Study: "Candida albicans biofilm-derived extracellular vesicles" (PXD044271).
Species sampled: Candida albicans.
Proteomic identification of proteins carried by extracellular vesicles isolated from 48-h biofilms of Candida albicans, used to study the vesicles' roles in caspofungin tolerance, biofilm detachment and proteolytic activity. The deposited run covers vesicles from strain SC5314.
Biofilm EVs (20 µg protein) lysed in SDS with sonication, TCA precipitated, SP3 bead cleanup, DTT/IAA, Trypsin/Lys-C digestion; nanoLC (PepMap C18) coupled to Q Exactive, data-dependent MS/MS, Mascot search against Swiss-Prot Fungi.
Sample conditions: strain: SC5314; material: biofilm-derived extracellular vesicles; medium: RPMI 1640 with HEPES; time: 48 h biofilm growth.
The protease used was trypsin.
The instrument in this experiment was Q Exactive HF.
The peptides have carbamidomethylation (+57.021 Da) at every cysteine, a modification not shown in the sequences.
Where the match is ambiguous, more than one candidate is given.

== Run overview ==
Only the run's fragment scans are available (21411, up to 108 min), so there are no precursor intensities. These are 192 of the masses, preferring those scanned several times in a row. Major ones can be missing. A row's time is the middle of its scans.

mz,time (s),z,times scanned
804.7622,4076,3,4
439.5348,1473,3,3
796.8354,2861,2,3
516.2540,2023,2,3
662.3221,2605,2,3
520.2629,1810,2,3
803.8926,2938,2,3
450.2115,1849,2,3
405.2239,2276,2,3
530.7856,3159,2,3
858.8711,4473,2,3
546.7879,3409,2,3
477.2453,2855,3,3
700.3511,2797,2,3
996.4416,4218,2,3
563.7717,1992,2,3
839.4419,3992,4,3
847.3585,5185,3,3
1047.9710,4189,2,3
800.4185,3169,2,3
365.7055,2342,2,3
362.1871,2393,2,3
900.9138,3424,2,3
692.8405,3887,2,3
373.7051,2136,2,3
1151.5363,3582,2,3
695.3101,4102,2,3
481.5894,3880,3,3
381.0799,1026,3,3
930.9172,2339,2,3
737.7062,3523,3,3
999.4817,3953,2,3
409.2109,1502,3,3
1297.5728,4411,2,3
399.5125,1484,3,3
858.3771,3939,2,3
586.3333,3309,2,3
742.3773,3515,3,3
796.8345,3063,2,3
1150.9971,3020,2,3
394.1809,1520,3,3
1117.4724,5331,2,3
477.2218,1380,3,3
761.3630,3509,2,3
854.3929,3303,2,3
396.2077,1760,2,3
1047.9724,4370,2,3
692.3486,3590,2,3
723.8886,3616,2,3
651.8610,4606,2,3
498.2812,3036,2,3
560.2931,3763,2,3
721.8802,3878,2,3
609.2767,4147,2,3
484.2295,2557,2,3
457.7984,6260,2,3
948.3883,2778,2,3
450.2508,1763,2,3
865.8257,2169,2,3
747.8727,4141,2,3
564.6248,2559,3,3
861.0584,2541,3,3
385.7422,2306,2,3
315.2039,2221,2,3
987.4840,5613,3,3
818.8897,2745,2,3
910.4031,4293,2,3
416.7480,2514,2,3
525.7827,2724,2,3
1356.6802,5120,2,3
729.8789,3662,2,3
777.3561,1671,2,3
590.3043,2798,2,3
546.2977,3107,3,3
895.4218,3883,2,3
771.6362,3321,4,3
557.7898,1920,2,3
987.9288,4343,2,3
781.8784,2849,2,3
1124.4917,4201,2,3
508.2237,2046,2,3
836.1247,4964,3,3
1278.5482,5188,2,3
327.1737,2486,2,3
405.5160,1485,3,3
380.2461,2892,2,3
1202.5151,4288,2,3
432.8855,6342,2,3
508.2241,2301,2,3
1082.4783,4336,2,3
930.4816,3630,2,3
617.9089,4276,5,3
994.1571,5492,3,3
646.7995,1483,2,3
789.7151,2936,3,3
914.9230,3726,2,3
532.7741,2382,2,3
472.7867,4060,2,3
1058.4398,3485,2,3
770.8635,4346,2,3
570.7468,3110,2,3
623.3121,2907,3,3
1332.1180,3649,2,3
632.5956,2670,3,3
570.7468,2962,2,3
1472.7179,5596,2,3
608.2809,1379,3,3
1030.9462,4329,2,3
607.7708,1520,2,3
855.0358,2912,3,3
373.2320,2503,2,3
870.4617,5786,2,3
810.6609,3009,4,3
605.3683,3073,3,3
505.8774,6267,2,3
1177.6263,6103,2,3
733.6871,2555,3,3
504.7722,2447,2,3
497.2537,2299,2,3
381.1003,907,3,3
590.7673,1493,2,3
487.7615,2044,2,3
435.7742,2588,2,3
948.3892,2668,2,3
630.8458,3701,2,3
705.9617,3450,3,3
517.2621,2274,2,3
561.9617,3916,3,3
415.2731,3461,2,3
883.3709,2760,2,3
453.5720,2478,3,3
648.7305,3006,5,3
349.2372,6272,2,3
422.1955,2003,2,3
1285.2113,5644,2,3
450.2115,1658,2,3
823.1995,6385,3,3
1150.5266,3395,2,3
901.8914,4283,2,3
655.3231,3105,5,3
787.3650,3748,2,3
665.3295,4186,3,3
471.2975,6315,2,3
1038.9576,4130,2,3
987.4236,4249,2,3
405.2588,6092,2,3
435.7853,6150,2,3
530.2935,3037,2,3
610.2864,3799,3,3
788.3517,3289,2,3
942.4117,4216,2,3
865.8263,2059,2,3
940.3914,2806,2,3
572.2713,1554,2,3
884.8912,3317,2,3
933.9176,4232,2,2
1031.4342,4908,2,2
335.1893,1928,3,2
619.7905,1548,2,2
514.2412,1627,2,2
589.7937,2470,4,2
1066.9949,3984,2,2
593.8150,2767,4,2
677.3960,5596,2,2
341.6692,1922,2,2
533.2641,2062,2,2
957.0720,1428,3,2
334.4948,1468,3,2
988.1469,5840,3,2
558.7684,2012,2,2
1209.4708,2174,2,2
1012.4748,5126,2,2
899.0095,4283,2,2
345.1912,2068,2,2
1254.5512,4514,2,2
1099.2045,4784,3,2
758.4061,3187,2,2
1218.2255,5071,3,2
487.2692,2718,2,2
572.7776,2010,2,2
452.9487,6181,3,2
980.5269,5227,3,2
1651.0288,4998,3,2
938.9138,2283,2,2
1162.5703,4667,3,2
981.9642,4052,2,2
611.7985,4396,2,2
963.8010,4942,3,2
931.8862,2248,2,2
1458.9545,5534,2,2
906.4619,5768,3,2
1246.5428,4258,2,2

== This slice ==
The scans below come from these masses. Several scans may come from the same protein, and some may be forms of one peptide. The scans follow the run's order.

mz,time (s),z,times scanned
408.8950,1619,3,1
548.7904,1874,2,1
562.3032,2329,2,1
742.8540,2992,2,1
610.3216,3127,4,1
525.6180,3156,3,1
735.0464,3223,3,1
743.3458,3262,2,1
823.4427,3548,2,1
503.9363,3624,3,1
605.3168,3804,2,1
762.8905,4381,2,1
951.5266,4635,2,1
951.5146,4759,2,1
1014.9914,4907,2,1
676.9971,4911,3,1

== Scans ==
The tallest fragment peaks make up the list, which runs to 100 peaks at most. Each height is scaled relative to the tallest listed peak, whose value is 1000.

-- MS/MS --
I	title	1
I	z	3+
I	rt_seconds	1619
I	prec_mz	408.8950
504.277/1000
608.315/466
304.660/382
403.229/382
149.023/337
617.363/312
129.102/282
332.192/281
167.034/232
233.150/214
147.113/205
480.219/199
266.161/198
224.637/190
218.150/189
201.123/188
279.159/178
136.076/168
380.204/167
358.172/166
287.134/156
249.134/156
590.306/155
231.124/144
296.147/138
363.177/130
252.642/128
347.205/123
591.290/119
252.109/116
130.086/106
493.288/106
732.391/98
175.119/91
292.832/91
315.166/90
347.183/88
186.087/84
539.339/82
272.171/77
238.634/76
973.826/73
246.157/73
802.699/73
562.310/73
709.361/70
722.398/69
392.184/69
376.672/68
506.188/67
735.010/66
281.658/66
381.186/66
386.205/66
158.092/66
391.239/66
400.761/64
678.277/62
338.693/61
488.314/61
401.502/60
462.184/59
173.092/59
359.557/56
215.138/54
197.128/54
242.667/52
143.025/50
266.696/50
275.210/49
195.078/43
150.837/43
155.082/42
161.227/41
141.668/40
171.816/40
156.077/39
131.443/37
Matched peaks: 147.113 y1, 218.150 y2, 332.192 y3, 403.229 y4, 504.277 y5, 252.642 y5²⁺, 617.363 y6, 732.391 y7, 266.161 b2, 380.204 b3, 493.288 b4, 608.315 b5, 304.660 b5²⁺, 129.102 y1-H2O, 130.086 y1-NH3, 201.123 y2-NH3, 315.166 y3-NH3, 386.205 y4-NH3, 249.134 b2-NH3, 363.177 b3-NH3, 238.634 b4-NH3²⁺, 590.306 b5-H2O, 591.290 b5-NH3, 296.147 b5-NH3²⁺, 155.082 internal-TA-H2O, 158.092 internal-AN-CO, 173.092 internal-TA, 186.087 internal-AN, 197.128 internal-IT-H2O, 215.138 internal-IT, 252.109 internal-HN, 287.134 internal-TAN, 358.172 internal-TANA, 480.219 internal-HNID
Rank 1: KHNIDITANAK
Estimated confidence: very high, 99%
Source protein: Endoplasmic reticulum chaperone BIP (KAR2, A0A1D8PG96)

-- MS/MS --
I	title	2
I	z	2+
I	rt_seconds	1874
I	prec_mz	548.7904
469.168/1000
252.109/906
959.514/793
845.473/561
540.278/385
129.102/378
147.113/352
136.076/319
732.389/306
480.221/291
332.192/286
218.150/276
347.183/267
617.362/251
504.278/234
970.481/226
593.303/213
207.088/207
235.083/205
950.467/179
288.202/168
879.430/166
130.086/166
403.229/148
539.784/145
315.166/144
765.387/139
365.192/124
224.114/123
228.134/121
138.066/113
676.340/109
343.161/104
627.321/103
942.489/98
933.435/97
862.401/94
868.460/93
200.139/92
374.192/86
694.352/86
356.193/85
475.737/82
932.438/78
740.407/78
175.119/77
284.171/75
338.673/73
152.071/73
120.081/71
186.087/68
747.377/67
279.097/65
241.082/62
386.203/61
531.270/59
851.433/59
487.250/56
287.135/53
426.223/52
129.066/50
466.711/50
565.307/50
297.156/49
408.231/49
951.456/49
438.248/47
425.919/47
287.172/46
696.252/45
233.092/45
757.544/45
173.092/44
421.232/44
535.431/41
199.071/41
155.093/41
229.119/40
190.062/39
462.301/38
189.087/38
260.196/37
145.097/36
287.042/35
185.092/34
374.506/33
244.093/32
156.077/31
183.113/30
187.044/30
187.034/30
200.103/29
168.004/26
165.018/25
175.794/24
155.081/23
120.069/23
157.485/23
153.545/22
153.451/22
Compared with scan 1, the neutral mass is about 128.10 Da lighter. The peaks in common include that scan's y1, y2, y3, y4, y5, y6 and y7. Shifted by that mass: scan 1's b3 to 252.109 (b2 here), b4 to 365.192 (b3 here), b5 to 480.221 (b4 here).
Matched peaks: 147.113 y1, 218.150 y2, 332.192 y3, 403.229 y4, 504.278 y5, 617.362 y6, 732.389 y7, 845.473 y8, 959.514 y9, 252.109 b2, 365.192 b3, 480.221 b4, 593.303 b5, 297.156 b5²⁺, 694.352 b6, 765.387 b7, 879.430 b8, 950.467 b9, 475.737 b9²⁺, 129.102 y1-H2O, 130.086 y1-NH3, 200.139 y2-H2O, 315.166 y3-NH3, 386.203 y4-NH3, 487.250 y5-NH3, 942.489 y9-NH3, 235.083 b2-NH3, 347.183 b3-H2O, 676.340 b6-H2O, 338.673 b6-H2O²⁺, 747.377 b7-H2O, 374.192 b7-H2O²⁺, 862.401 b8-NH3, 933.435 b9-NH3, 224.114 a2, 565.307 a5, 851.433 a8, 539.784 parent-H2O²⁺, 540.278 parent-NH3²⁺, 145.097 internal-TA-CO, 155.081 internal-TA-H2O, 173.092 internal-TA, 186.087 internal-AN, 228.134 internal-NI, 229.119 internal-ID, 287.135 internal-TAN, 343.161 internal-NID
Rank 1: HNIDITANAK
Estimated confidence: very high, 99%
Source protein: Endoplasmic reticulum chaperone BIP (KAR2, A0A1D8PG96)

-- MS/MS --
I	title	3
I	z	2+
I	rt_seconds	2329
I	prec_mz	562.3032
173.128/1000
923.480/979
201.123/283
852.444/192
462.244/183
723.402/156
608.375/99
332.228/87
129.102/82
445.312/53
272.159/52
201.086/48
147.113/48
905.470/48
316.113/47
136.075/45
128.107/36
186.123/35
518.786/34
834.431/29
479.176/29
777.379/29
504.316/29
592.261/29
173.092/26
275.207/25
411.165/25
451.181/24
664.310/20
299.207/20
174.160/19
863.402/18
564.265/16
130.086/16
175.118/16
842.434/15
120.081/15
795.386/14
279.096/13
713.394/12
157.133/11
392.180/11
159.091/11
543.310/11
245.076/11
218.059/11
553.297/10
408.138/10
Matched peaks: 147.113 y1, 275.207 y2, 332.228 y3, 445.312 y4, 608.375 y5, 723.402 y6, 852.444 y7, 923.480 y8, 462.244 y8²⁺, 518.786 y9²⁺, 201.123 b2, 272.159 b3, 129.102 y1-H2O, 130.086 y1-NH3, 834.431 y7-H2O, 905.470 y8-H2O, 173.128 a2, 553.297 parent-H2O²⁺, 173.092 internal-AE-CO, 186.123 internal-GK, 201.086 internal-AE, 245.076 internal-ED, 279.096 internal-DY, 299.207 internal-LGK, 316.113 internal-AED, 392.180 internal-DYL, 408.138 internal-EDY, 479.176 internal-AEDY, 136.075 immonium Y
Rank 1: SIAEDYLGKK
Estimated confidence: very high, 99%
Source protein: Endoplasmic reticulum chaperone BIP (KAR2, A0A1D8PG96)

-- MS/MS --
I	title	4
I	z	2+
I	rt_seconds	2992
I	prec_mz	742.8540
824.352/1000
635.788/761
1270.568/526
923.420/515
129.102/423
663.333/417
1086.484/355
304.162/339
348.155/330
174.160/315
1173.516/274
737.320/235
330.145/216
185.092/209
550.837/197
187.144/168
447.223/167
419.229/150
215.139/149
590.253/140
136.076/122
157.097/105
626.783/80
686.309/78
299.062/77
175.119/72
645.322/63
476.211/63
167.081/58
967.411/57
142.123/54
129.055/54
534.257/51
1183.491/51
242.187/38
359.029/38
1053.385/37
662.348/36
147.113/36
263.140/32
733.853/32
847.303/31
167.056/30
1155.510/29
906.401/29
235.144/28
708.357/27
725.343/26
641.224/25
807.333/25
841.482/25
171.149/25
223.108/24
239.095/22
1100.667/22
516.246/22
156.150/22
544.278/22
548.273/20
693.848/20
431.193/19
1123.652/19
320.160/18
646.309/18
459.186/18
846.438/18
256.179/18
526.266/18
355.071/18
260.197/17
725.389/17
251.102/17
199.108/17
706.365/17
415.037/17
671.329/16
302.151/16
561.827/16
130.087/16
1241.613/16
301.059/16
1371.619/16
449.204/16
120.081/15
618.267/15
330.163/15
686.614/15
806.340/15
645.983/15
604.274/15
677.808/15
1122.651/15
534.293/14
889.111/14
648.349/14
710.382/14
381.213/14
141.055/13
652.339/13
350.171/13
Matched peaks: 175.119 y1, 304.162 y2, 476.211 y4, 590.253 y5, 737.320 y6, 824.352 y7, 923.420 y8, 1086.484 y9, 1173.516 y10, 1270.568 y11, 635.788 y11²⁺, 1371.619 y12, 686.309 y12²⁺, 215.139 b2, 459.186 y4-NH3, 806.340 y7-H2O, 807.333 y7-NH3, 906.401 y8-NH3, 1155.510 y10-H2O, 626.783 y11-H2O²⁺, 381.213 b4-H2O, 544.278 b5-H2O, 187.144 a2, 733.853 parent-H2O²⁺, 157.097 internal-PS-CO, 167.081 internal-PS-H2O, 185.092 internal-PS, 199.108 internal-TP, 223.108 internal-SY-CO, 235.144 internal-YV-CO, 251.102 internal-SY, 263.140 internal-YV, 330.145 internal-PSY-H2O, 348.155 internal-PSY, 350.171 internal-SYV, 447.223 internal-PSYV, 449.204 internal-TPSY, 534.257 internal-PSYVS, 120.081 immonium F, 136.076 immonium Y
Rank 1: ITPSYVSFNGDER
Estimated confidence: very high, 99%
Source protein: Endoplasmic reticulum chaperone BIP (KAR2, A0A1D8PG96)

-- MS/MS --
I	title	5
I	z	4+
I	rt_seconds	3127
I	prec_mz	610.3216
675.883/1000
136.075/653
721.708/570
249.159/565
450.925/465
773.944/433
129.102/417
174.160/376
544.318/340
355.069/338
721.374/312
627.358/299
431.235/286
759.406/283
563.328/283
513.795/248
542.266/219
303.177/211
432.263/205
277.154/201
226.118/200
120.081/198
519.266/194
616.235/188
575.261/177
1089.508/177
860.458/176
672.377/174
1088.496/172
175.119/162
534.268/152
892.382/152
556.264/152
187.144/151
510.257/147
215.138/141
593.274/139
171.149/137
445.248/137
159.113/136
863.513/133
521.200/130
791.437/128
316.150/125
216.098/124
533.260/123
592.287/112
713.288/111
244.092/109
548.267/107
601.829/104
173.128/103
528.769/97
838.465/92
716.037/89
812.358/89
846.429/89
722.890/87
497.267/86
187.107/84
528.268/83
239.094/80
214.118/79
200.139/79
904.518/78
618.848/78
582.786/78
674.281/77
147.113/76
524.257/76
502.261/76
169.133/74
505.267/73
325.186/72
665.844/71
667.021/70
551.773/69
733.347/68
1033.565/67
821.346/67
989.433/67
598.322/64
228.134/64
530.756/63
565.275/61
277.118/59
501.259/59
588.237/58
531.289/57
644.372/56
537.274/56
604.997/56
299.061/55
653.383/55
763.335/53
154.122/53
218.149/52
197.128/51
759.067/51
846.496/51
Matched peaks: 175.119 y1, 653.383 y5, 863.513 y7, 432.263 y7²⁺, 513.795 y8²⁺, 563.328 y9²⁺, 627.358 y10²⁺, 675.883 y11²⁺, 450.925 y11³⁺, 773.944 y13²⁺, 838.465 y14²⁺, 604.997 y15³⁺, 667.021 y17³⁺, 721.374 y18³⁺, 759.067 y19³⁺, 277.154 b2, 763.335 b6, 892.382 b7, 989.433 b8, 1088.496 b9, 846.496 y7-NH3, 618.848 y10-NH3²⁺, 249.159 a2, 325.186 internal-VPQ, 136.075 immonium Y, 721.708 y18³⁺ iso1, 1089.508 b9 iso1
Rank 1: YLYADHEPVPQVYPLPQRPR
Estimated confidence: very high, 99%
Source protein: NADH-ubiquinone oxidoreductase 9.5 kDa subunit (CAALFM_C403400WA, A0A1D8PLS9)

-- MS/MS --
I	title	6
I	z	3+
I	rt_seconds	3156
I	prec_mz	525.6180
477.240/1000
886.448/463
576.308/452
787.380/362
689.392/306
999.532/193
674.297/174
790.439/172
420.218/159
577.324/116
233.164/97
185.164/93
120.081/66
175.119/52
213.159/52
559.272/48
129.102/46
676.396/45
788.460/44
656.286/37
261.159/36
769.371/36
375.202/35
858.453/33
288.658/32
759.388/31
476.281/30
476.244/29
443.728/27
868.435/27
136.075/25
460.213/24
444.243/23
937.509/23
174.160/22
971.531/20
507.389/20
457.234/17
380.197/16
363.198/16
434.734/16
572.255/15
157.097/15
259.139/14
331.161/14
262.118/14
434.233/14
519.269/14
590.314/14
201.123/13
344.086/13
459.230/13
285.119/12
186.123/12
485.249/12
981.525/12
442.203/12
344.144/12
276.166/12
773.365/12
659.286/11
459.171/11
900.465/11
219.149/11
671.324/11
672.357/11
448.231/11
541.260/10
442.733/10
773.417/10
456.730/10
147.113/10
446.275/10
Matched peaks: 175.119 y1, 276.166 y2, 363.198 y3, 420.218 y4, 477.240 y5, 576.308 y6, 288.658 y6²⁺, 689.392 y7, 788.460 y8, 331.161 b3, 444.243 b4, 559.272 b5, 674.297 b6, 787.380 b7, 886.448 b8, 443.728 b8²⁺, 999.532 b9, 259.139 y2-NH3, 459.230 y5-H2O, 460.213 y5-NH3, 541.260 b5-H2O, 656.286 b6-H2O, 769.371 b7-H2O, 868.435 b8-H2O, 981.525 b9-H2O, 759.388 a7, 858.453 a8, 971.531 a9, 129.102 internal-VG-CO, 157.097 internal-VG, 185.164 internal-IV-CO, 213.159 internal-IV, 344.144 internal-DID, 459.171 internal-DIDD
Rank 1: KSDIDDIVLVGGSTR
Estimated confidence: very high, 99%
Source protein: Endoplasmic reticulum chaperone BIP (KAR2, A0A1D8PG96)

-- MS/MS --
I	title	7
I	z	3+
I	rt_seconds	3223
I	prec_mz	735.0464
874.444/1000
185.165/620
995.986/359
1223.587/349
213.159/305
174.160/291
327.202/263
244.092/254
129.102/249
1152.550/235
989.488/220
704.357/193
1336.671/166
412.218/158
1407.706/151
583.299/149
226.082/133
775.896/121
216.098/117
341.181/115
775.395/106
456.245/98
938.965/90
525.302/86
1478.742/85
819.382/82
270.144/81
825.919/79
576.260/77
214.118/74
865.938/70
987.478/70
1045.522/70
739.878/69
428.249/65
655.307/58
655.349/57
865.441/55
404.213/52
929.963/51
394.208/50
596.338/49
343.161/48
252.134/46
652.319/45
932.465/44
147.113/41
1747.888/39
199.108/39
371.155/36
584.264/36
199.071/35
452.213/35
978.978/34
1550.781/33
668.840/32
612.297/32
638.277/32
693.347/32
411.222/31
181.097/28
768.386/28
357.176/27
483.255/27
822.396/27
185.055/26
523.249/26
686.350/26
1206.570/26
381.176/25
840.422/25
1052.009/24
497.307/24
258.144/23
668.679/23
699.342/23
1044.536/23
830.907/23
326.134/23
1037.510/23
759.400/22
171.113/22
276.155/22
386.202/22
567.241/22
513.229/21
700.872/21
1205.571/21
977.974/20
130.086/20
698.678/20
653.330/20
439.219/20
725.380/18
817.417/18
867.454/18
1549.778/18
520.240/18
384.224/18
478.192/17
Matched peaks: 147.113 y1, 276.155 y2, 404.213 y3, 576.260 y5, 704.357 y6, 819.382 y7, 932.465 y8, 989.488 y9, 1152.550 y10, 1223.587 y11, 612.297 y11²⁺, 1336.671 y12, 668.840 y12²⁺, 1407.706 y13, 1478.742 y14, 739.878 y14²⁺, 1549.778 y15, 775.395 y15²⁺, 825.919 y16²⁺, 1747.888 y17, 874.444 y17²⁺, 938.965 y18²⁺, 995.986 y19²⁺, 1045.522 y20²⁺, 213.159 b2, 327.202 b3, 456.245 b4, 725.380 b7, 867.454 b9, 129.102 y1-H2O, 130.086 y1-NH3, 258.144 y2-H2O, 386.202 y3-H2O, 686.350 y6-H2O, 1205.571 y11-H2O, 1206.570 y11-NH3, 865.441 y17-H2O²⁺, 865.938 y17-NH3²⁺, 929.963 y18-H2O²⁺, 987.478 y19-NH3²⁺, 439.219 b4-NH3, 185.165 a2, 428.249 a4, 171.113 internal-GL, 181.097 internal-PT-H2O, 199.108 internal-PT, 214.118 internal-VN, 216.098 internal-NE-CO, 226.082 internal-NE-H2O, 244.092 internal-NE, 252.134 internal-PTA-H2O, 270.144 internal-PTA, 341.181 internal-PTAA, 343.161 internal-VNE, 412.218 internal-PTAAA, 525.302 internal-PTAAAI, 775.896 y15²⁺ iso1, 1550.781 y15 iso1
Rank 1: IVNEPTAAAIAYGLDKGDQEK
Estimated confidence: very high, 99%
Source protein: Endoplasmic reticulum chaperone BIP (KAR2, A0A1D8PG96)

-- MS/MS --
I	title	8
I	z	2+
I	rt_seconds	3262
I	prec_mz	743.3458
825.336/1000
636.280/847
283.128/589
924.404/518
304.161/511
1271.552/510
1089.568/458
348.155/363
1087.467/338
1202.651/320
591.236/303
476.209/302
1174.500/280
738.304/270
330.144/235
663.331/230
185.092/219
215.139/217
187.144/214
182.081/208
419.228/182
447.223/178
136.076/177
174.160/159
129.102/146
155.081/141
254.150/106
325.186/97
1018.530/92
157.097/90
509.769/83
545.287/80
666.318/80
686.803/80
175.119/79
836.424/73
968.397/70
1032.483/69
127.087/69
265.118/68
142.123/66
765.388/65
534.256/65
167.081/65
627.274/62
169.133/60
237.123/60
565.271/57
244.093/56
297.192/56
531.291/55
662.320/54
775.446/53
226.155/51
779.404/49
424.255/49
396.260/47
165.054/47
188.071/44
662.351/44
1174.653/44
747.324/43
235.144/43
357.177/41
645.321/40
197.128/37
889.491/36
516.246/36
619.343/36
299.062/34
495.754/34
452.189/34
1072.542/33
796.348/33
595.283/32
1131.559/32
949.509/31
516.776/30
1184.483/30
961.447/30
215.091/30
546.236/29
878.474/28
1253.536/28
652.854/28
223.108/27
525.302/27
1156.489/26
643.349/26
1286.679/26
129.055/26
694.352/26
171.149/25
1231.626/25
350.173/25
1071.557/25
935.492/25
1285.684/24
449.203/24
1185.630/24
Compared with scan 4, this peptide measures about 0.98 Da heavier. Recurring here: scan 4's b2, y1, y2 and y4. Shifted by that mass: that scan's y5 to 591.236, y6 to 738.304, y7 to 825.336, y8 to 924.404, y9 to 1087.467.
Matched peaks: 175.119 y1, 304.161 y2, 476.209 y4, 591.236 y5, 738.304 y6, 825.336 y7, 924.404 y8, 1087.467 y9, 1174.500 y10, 1271.552 y11, 636.280 y11²⁺, 686.803 y12²⁺, 215.139 b2, 1156.489 y10-H2O, 1253.536 y11-H2O, 627.274 y11-H2O²⁺, 197.128 b2-H2O, 643.349 b6-H2O, 187.144 a2, 157.097 internal-PS-CO, 167.081 internal-PS-H2O, 185.092 internal-PS, 330.144 internal-PSY-H2O, 348.155 internal-PSY, 350.173 internal-SYV, 447.223 internal-PSYV, 449.203 internal-TPSY, 534.256 internal-PSYVS, 136.076 immonium Y
Rank 1: ITPSYVSFN(+0.98)GDER
Estimated confidence: very high, 99%
Source protein: Endoplasmic reticulum chaperone BIP (KAR2, A0A1D8PG96)

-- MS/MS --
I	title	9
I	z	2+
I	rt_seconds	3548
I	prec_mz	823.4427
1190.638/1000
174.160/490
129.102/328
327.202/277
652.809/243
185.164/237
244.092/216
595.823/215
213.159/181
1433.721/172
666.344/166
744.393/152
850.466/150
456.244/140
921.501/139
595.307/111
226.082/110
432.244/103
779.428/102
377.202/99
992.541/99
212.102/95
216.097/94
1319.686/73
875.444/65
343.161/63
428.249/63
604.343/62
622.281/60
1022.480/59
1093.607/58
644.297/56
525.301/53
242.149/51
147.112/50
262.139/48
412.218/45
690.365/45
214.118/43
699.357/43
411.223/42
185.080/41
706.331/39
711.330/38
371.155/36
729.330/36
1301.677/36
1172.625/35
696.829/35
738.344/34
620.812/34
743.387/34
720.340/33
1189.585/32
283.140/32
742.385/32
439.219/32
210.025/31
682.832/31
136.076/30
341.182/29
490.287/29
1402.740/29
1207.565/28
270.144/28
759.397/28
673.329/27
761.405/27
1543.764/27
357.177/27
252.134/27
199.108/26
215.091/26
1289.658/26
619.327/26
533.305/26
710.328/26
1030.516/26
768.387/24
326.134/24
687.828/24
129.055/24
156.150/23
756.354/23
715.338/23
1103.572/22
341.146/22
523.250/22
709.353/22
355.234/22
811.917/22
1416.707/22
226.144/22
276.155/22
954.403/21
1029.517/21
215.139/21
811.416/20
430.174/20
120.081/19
Relative to scan 7, the neutral mass is about 557.25 Da lighter. Shared peaks include scan 7's b2, b3, b4 and y1. Shifted by that mass: that scan's y7 to 262.139 (y2 here), y9 to 432.244 (y4 here), y10 to 595.307 (y5 here), y11 to 666.344 (y6 here), y12 to 779.428 (y7 here).
Matched peaks: 147.112 y1, 262.139 y2, 432.244 y4, 595.307 y5, 666.344 y6, 779.428 y7, 850.466 y8, 921.501 y9, 992.541 y10, 1190.638 y12, 595.823 y12²⁺, 1319.686 y13, 1433.721 y14, 213.159 b2, 327.202 b3, 456.244 b4, 129.102 y1-H2O, 1172.625 y12-H2O, 1301.677 y13-H2O, 1416.707 y14-NH3, 439.219 b4-NH3, 185.164 a2, 428.249 a4, 199.108 internal-PT, 214.118 internal-VN, 216.097 internal-NE-CO, 226.082 internal-NE-H2O, 244.092 internal-NE, 252.134 internal-PTA-H2O, 270.144 internal-PTA, 341.146 internal-NEP, 341.182 internal-PTAA, 343.161 internal-VNE, 412.218 internal-PTAAA, 525.301 internal-PTAAAI, 136.076 immonium Y
Rank 1: IVNEPTAAAIAYGLDK
Estimated confidence: very high, 99%
Source protein: Endoplasmic reticulum chaperone BIP (KAR2, A0A1D8PG96)

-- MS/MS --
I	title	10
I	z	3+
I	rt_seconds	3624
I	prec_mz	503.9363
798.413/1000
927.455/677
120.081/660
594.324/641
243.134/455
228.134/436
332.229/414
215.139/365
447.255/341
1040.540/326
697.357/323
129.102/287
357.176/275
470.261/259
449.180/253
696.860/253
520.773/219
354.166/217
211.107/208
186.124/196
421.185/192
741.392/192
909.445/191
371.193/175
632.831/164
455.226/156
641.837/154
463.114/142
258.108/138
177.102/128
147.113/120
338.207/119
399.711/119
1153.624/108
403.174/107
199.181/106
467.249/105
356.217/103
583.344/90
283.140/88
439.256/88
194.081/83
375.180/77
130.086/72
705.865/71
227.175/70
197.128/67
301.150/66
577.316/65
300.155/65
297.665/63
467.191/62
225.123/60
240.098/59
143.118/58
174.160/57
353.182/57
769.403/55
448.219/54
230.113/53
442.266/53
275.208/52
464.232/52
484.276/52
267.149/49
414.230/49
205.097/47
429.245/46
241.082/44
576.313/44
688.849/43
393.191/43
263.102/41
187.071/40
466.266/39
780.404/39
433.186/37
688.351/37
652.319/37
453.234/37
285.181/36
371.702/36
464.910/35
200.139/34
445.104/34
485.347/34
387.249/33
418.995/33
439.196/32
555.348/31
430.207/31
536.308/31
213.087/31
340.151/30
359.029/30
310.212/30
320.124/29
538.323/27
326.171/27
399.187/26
Matched peaks: 147.113 y1, 275.208 y2, 332.229 y3, 447.255 y4, 594.324 y5, 297.665 y5²⁺, 741.392 y6, 798.413 y7, 399.711 y7²⁺, 927.455 y8, 464.232 y8²⁺, 1040.540 y9, 520.773 y9²⁺, 1153.624 y10, 577.316 y10²⁺, 641.837 y11²⁺, 705.865 y12²⁺, 228.134 b2, 357.176 b3, 470.261 b4, 583.344 b5, 769.403 b7, 129.102 y1-H2O, 130.086 y1-NH3, 429.245 y4-H2O, 576.313 y5-H2O, 780.404 y7-H2O, 909.445 y8-H2O, 455.226 y8-H2O²⁺, 632.831 y11-H2O²⁺, 696.860 y12-H2O²⁺, 697.357 y12-NH3²⁺, 211.107 b2-NH3, 340.151 b3-NH3, 453.234 b4-NH3, 200.139 a2, 442.266 a4, 555.348 a5, 177.102 internal-GF-CO, 186.124 internal-GK, 187.071 internal-EG, 199.181 internal-LL-CO, 205.097 internal-GF, 215.139 internal-EL-CO, 225.123 internal-EL-H2O, 227.175 internal-LL, 230.113 internal-QE-CO, 240.098 internal-QE-H2O, 243.134 internal-EL, 258.108 internal-QE, 263.102 internal-FD, 300.155 internal-LEG, 301.150 internal-DGK, 320.124 internal-FDG, 338.207 internal-ELL-H2O, 353.182 internal-QEL-H2O, 356.217 internal-ELL, 371.193 internal-QEL, 448.219 internal-FDGK, 467.191 internal-GFFD, 484.276 internal-QELL, 120.081 immonium F
Rank 1: VQELLEGFFDGKK
Estimated confidence: very high, 99%
Source protein: Endoplasmic reticulum chaperone BIP (KAR2, A0A1D8PG96)

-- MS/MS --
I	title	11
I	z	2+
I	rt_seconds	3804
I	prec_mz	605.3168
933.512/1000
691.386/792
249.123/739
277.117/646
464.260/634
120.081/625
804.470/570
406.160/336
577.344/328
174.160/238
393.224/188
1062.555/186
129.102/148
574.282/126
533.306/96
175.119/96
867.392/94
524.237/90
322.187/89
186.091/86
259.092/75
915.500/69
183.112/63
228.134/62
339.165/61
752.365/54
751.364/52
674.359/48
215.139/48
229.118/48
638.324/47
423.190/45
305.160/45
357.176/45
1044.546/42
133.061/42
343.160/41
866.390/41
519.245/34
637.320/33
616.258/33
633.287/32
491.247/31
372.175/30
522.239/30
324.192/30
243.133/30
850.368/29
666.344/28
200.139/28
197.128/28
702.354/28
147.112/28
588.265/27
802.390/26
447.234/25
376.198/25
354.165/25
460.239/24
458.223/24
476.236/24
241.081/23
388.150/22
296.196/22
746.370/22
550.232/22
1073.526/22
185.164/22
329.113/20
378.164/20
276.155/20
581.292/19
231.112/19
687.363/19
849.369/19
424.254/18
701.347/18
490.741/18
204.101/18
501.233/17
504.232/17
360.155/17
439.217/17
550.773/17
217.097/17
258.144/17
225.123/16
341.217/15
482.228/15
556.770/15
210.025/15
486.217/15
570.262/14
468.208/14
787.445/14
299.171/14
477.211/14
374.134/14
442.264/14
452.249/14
Matched peaks: 175.119 y1, 322.187 y2, 393.224 y3, 464.260 y4, 577.344 y5, 691.386 y6, 804.470 y7, 933.512 y8, 1062.555 y9, 277.117 b2, 406.160 b3, 519.245 b4, 633.287 b5, 746.370 b6, 305.160 y2-NH3, 376.198 y3-NH3, 447.234 y4-NH3, 674.359 y6-NH3, 787.445 y7-NH3, 915.500 y8-H2O, 1044.546 y9-H2O, 388.150 b3-H2O, 501.233 b4-H2O, 616.258 b5-NH3, 249.123 a2, 378.164 a3, 491.247 a4, 200.139 internal-LN-CO, 215.139 internal-EL-CO, 225.123 internal-EL-H2O, 228.134 internal-LN, 241.081 internal-EE-H2O, 243.133 internal-EL, 259.092 internal-EE, 299.171 internal-NIA, 339.165 internal-ELN-H2O, 341.217 internal-LNI, 354.165 internal-EEL-H2O, 357.176 internal-ELN, 372.175 internal-EEL, 486.217 internal-EELN, 120.081 immonium F
Rank 1: FEELNIAAFR
Estimated confidence: very high, 99%
Source protein: Endoplasmic reticulum chaperone BIP (KAR2, A0A1D8PG96)

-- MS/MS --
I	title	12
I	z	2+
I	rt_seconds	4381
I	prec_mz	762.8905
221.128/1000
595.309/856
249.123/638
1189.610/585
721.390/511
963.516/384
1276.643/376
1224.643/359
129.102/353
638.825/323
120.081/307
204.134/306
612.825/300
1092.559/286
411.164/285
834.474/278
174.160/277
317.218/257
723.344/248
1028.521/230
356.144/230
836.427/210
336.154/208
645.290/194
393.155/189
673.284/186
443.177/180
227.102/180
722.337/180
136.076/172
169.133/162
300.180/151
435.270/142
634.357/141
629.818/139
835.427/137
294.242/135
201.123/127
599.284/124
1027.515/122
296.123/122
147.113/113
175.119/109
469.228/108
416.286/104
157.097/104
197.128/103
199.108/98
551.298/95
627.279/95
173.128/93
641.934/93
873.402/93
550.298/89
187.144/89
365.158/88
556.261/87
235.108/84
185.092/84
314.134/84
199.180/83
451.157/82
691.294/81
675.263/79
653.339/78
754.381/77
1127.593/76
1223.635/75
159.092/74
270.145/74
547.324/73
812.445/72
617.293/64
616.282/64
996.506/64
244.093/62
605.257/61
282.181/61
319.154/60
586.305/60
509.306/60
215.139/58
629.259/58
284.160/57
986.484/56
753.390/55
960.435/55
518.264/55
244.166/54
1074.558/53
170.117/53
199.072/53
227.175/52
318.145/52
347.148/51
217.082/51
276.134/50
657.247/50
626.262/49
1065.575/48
Matched peaks: 147.113 y1, 204.134 y2, 317.218 y3, 416.286 y4, 547.324 y5, 634.357 y6, 721.390 y7, 834.474 y8, 963.516 y9, 1092.559 y10, 1189.610 y11, 595.309 y11²⁺, 1276.643 y12, 638.825 y12²⁺, 249.123 b2, 336.154 b3, 691.294 b6, 129.102 y1-H2O, 1074.558 y10-H2O, 586.305 y11-H2O²⁺, 629.818 y12-H2O²⁺, 318.145 b3-H2O, 673.284 b6-H2O, 873.402 b8-H2O, 960.435 b9-H2O, 221.128 a2, 157.097 internal-SP-CO, 173.128 internal-IS-CO, 185.092 internal-SP, 199.108 internal-PE-CO, 201.123 internal-IS, 227.102 internal-PE, 235.108 internal-FS, 296.123 internal-SPE-H2O, 314.134 internal-SPE, 356.144 internal-PEE, 443.177 internal-SPEE, 469.228 internal-PEEI, 556.261 internal-PEEIS, 120.081 immonium F
Rank 1: TFSPEEISSMVLGK
Estimated confidence: high, 90%
Source protein: Endoplasmic reticulum chaperone BIP (KAR2, A0A1D8PG96)

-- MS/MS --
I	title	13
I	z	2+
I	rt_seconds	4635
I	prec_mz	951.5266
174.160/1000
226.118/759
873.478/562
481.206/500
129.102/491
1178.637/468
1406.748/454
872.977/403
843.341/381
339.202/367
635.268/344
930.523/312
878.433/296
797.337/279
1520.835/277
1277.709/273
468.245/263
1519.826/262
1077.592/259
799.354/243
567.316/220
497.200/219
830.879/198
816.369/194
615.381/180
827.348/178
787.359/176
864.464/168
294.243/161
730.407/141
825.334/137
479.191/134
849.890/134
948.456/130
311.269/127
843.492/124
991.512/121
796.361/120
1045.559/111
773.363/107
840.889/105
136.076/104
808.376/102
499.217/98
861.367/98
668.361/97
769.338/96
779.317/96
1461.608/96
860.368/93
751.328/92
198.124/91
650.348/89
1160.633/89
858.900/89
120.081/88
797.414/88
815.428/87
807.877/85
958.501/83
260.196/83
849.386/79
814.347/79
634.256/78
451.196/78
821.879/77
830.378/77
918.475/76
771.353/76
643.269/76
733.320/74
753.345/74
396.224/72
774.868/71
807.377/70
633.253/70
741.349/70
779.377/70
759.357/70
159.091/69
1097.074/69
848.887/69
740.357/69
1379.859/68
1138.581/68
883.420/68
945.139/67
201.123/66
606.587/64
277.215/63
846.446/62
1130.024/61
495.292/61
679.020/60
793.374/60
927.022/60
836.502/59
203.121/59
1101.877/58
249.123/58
Matched peaks: 260.196 y2, 615.381 y6, 730.407 y7, 843.492 y8, 930.523 y9, 1077.592 y10, 1178.637 y11, 1277.709 y12, 1406.748 y13, 1519.826 y14, 872.977 y16²⁺, 495.292 b5, 1160.633 y11-H2O, 864.464 y16-NH3²⁺, 129.102 a2, 339.202 internal-PQI, 468.245 internal-PQIE, 567.316 internal-PQIEV, 668.361 internal-PQIEVT, 120.081 immonium F, 873.478 y16²⁺ iso1, 1520.835 y14 iso1
Rank 1: GVPQIEVTFSLDANGILK via the M+1 peak
Estimated confidence: very high, 99%
Source protein: Endoplasmic reticulum chaperone BIP (KAR2, A0A1D8PG96)

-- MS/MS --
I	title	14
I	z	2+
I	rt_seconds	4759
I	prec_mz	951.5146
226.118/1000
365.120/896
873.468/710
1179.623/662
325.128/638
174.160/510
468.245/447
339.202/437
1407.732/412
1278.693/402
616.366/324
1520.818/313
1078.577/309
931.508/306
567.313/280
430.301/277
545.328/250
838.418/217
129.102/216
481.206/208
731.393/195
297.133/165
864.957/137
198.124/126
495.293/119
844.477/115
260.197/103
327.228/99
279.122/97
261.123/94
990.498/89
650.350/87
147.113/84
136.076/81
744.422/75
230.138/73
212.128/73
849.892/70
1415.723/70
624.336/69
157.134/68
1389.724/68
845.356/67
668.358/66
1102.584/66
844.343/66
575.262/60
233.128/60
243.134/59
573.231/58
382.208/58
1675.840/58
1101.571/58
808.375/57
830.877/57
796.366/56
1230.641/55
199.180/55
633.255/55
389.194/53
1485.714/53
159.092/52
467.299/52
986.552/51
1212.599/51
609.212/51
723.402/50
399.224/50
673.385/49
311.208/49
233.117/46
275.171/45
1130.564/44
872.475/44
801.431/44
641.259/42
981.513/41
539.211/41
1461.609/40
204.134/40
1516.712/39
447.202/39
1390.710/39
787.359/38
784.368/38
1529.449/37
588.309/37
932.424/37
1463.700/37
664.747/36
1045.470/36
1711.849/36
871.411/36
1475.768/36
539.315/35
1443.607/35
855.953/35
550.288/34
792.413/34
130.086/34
Matched peaks: 147.113 y1, 260.197 y2, 430.301 y4, 545.328 y5, 616.366 y6, 731.393 y7, 844.477 y8, 931.508 y9, 1078.577 y10, 1179.623 y11, 1278.693 y12, 1407.732 y13, 1520.818 y14, 873.468 y16²⁺, 382.208 b4, 495.293 b5, 624.336 b6, 723.402 b7, 130.086 y1-NH3, 1389.724 y13-H2O, 1390.710 y13-NH3, 864.957 y16-NH3²⁺, 129.102 a2, 467.299 a5, 339.202 internal-PQI, 399.224 internal-N(+0.98)GIL, 468.245 internal-PQIE, 567.313 internal-PQIEV, 668.358 internal-PQIEVT
Rank 1: GVPQIEVTFSLDAN(+0.98)GILK
Estimated confidence: very high, 99%
Source protein: Endoplasmic reticulum chaperone BIP (KAR2, A0A1D8PG96)

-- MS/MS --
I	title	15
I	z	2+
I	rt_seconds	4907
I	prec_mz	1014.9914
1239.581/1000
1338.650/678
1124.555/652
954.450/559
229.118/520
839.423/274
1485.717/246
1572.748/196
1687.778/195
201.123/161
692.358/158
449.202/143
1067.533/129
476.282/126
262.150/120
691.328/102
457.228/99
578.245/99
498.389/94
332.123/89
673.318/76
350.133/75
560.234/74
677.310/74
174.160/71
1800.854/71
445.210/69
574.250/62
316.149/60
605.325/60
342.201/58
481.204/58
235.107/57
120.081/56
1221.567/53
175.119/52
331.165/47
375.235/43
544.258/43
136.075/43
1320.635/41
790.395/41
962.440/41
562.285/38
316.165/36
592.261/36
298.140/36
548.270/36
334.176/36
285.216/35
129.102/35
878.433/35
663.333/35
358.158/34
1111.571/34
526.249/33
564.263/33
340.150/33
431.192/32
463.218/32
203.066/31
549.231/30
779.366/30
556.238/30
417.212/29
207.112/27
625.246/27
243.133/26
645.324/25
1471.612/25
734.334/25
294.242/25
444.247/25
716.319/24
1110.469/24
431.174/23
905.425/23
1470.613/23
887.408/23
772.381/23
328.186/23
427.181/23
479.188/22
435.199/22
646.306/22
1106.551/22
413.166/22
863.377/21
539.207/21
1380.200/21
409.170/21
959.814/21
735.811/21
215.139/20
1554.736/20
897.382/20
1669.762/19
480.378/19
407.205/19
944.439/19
Matched peaks: 175.119 y1, 262.150 y2, 375.235 y3, 476.282 y4, 605.325 y5, 692.358 y6, 839.423 y7, 954.450 y8, 1067.533 y9, 1124.555 y10, 1239.581 y11, 1338.650 y12, 1485.717 y13, 1572.748 y14, 1687.778 y15, 1800.854 y16, 229.118 b2, 342.201 b3, 457.228 b4, 544.258 b5, 691.328 b6, 790.395 b7, 905.425 b8, 962.440 b9, 1106.551 y10-H2O, 1221.567 y11-H2O, 1320.635 y12-H2O, 1554.736 y14-H2O, 1669.762 y15-H2O, 526.249 b5-H2O, 673.318 b6-H2O, 772.381 b7-H2O, 887.408 b8-H2O, 944.439 b9-H2O, 201.123 a2, 663.333 a6, 203.066 internal-DS, 207.112 internal-SF-CO, 215.139 internal-TL, 235.107 internal-SF, 243.133 internal-EI, 298.140 internal-IDS-H2O, 316.149 internal-IDS, 316.165 internal-SFV-H2O, 332.123 internal-DSF-H2O, 334.176 internal-SFV, 340.150 internal-EID-H2O, 350.133 internal-DSF, 358.158 internal-EID, 449.202 internal-DSFV, 463.218 internal-IDSF, 120.081 immonium F
Rank 1: VEIDSFVDGIDFSETLSR
Estimated confidence: very high, 99%
Source protein: Endoplasmic reticulum chaperone BIP (KAR2, A0A1D8PG96)

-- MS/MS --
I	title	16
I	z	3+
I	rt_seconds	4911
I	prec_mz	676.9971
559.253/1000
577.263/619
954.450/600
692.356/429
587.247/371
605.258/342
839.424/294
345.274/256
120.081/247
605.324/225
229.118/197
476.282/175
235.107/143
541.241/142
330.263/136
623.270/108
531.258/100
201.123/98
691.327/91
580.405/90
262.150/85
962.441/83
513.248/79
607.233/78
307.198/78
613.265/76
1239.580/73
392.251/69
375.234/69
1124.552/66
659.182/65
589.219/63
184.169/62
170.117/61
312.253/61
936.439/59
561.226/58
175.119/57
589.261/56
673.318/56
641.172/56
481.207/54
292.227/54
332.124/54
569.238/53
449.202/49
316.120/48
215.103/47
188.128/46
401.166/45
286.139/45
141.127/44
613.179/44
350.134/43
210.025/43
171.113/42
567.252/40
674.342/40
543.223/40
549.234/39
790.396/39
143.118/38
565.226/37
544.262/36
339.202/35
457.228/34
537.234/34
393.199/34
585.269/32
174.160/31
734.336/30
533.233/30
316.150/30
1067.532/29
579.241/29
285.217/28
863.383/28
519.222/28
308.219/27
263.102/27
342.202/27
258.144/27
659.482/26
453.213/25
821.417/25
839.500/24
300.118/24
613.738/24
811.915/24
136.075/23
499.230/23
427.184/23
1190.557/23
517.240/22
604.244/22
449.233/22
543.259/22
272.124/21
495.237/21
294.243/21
Same neutral mass as scan 15, in a different charge state and at about the same time. Shared peaks include scan 15's y4, y5, y6, y7, y8, y9, y10 and y11.
Matched peaks: 175.119 y1, 262.150 y2, 375.234 y3, 476.282 y4, 605.324 y5, 692.356 y6, 839.424 y7, 954.450 y8, 1067.532 y9, 1124.552 y10, 1239.580 y11, 229.118 b2, 342.202 b3, 457.228 b4, 544.262 b5, 691.327 b6, 790.396 b7, 962.441 b9, 1190.557 b11, 674.342 y6-H2O, 821.417 y7-H2O, 936.439 y8-H2O, 673.318 b6-H2O, 201.123 a2, 272.124 internal-VDG, 286.139 internal-DGI, 316.150 internal-IDS, 332.124 internal-DSF-H2O, 350.134 internal-DSF, 401.166 internal-DGID, 449.202 internal-DSFV, 120.081 immonium F
Rank 1: VEIDSFVDGIDFSETLSR
Estimated confidence: very high, 99%
Source protein: Endoplasmic reticulum chaperone BIP (KAR2, A0A1D8PG96)

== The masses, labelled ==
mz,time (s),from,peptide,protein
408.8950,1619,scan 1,KHNIDITANAK,KAR2
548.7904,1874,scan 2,HNIDITANAK,KAR2
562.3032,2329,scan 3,SIAEDYLGKK,KAR2
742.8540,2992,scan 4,ITPSYVSFNGDER,KAR2
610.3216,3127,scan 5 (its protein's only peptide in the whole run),YLYADHEPVPQVYPLPQRPR,NADH-ubiquinone oxidoreductase 9.5 kDa subunit (A0A1D8PLS9) (rests on one peptide)
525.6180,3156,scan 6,KSDIDDIVLVGGSTR,KAR2
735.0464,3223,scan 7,IVNEPTAAAIAYGLDKGDQEK,KAR2
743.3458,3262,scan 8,ITPSYVSFN(+0.98)GDER,KAR2
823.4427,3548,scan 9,IVNEPTAAAIAYGLDK,KAR2
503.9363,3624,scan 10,VQELLEGFFDGKK,KAR2
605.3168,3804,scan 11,FEELNIAAFR,KAR2
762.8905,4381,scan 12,TFSPEEISSMVLGK,KAR2
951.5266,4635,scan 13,GVPQIEVTFSLDANGILK via the M+1 peak,KAR2
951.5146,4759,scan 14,GVPQIEVTFSLDAN(+0.98)GILK,KAR2
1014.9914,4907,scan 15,VEIDSFVDGIDFSETLSR,KAR2
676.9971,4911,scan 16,VEIDSFVDGIDFSETLSR,KAR2

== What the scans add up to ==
- Scans 1, 2, 3, 4, 6, 7, 8, 9, 10, 11, 12, 13, 14, 15 and 16: 12 peptides of Endoplasmic reticulum chaperone BIP (KAR2, A0A1D8PG96). These scans cover residues 82-94, 158-171, 174-183, 217-237, 292-302, 326-343, 346-355, 372-386, 390-402 and 512-529 of its 687 residues.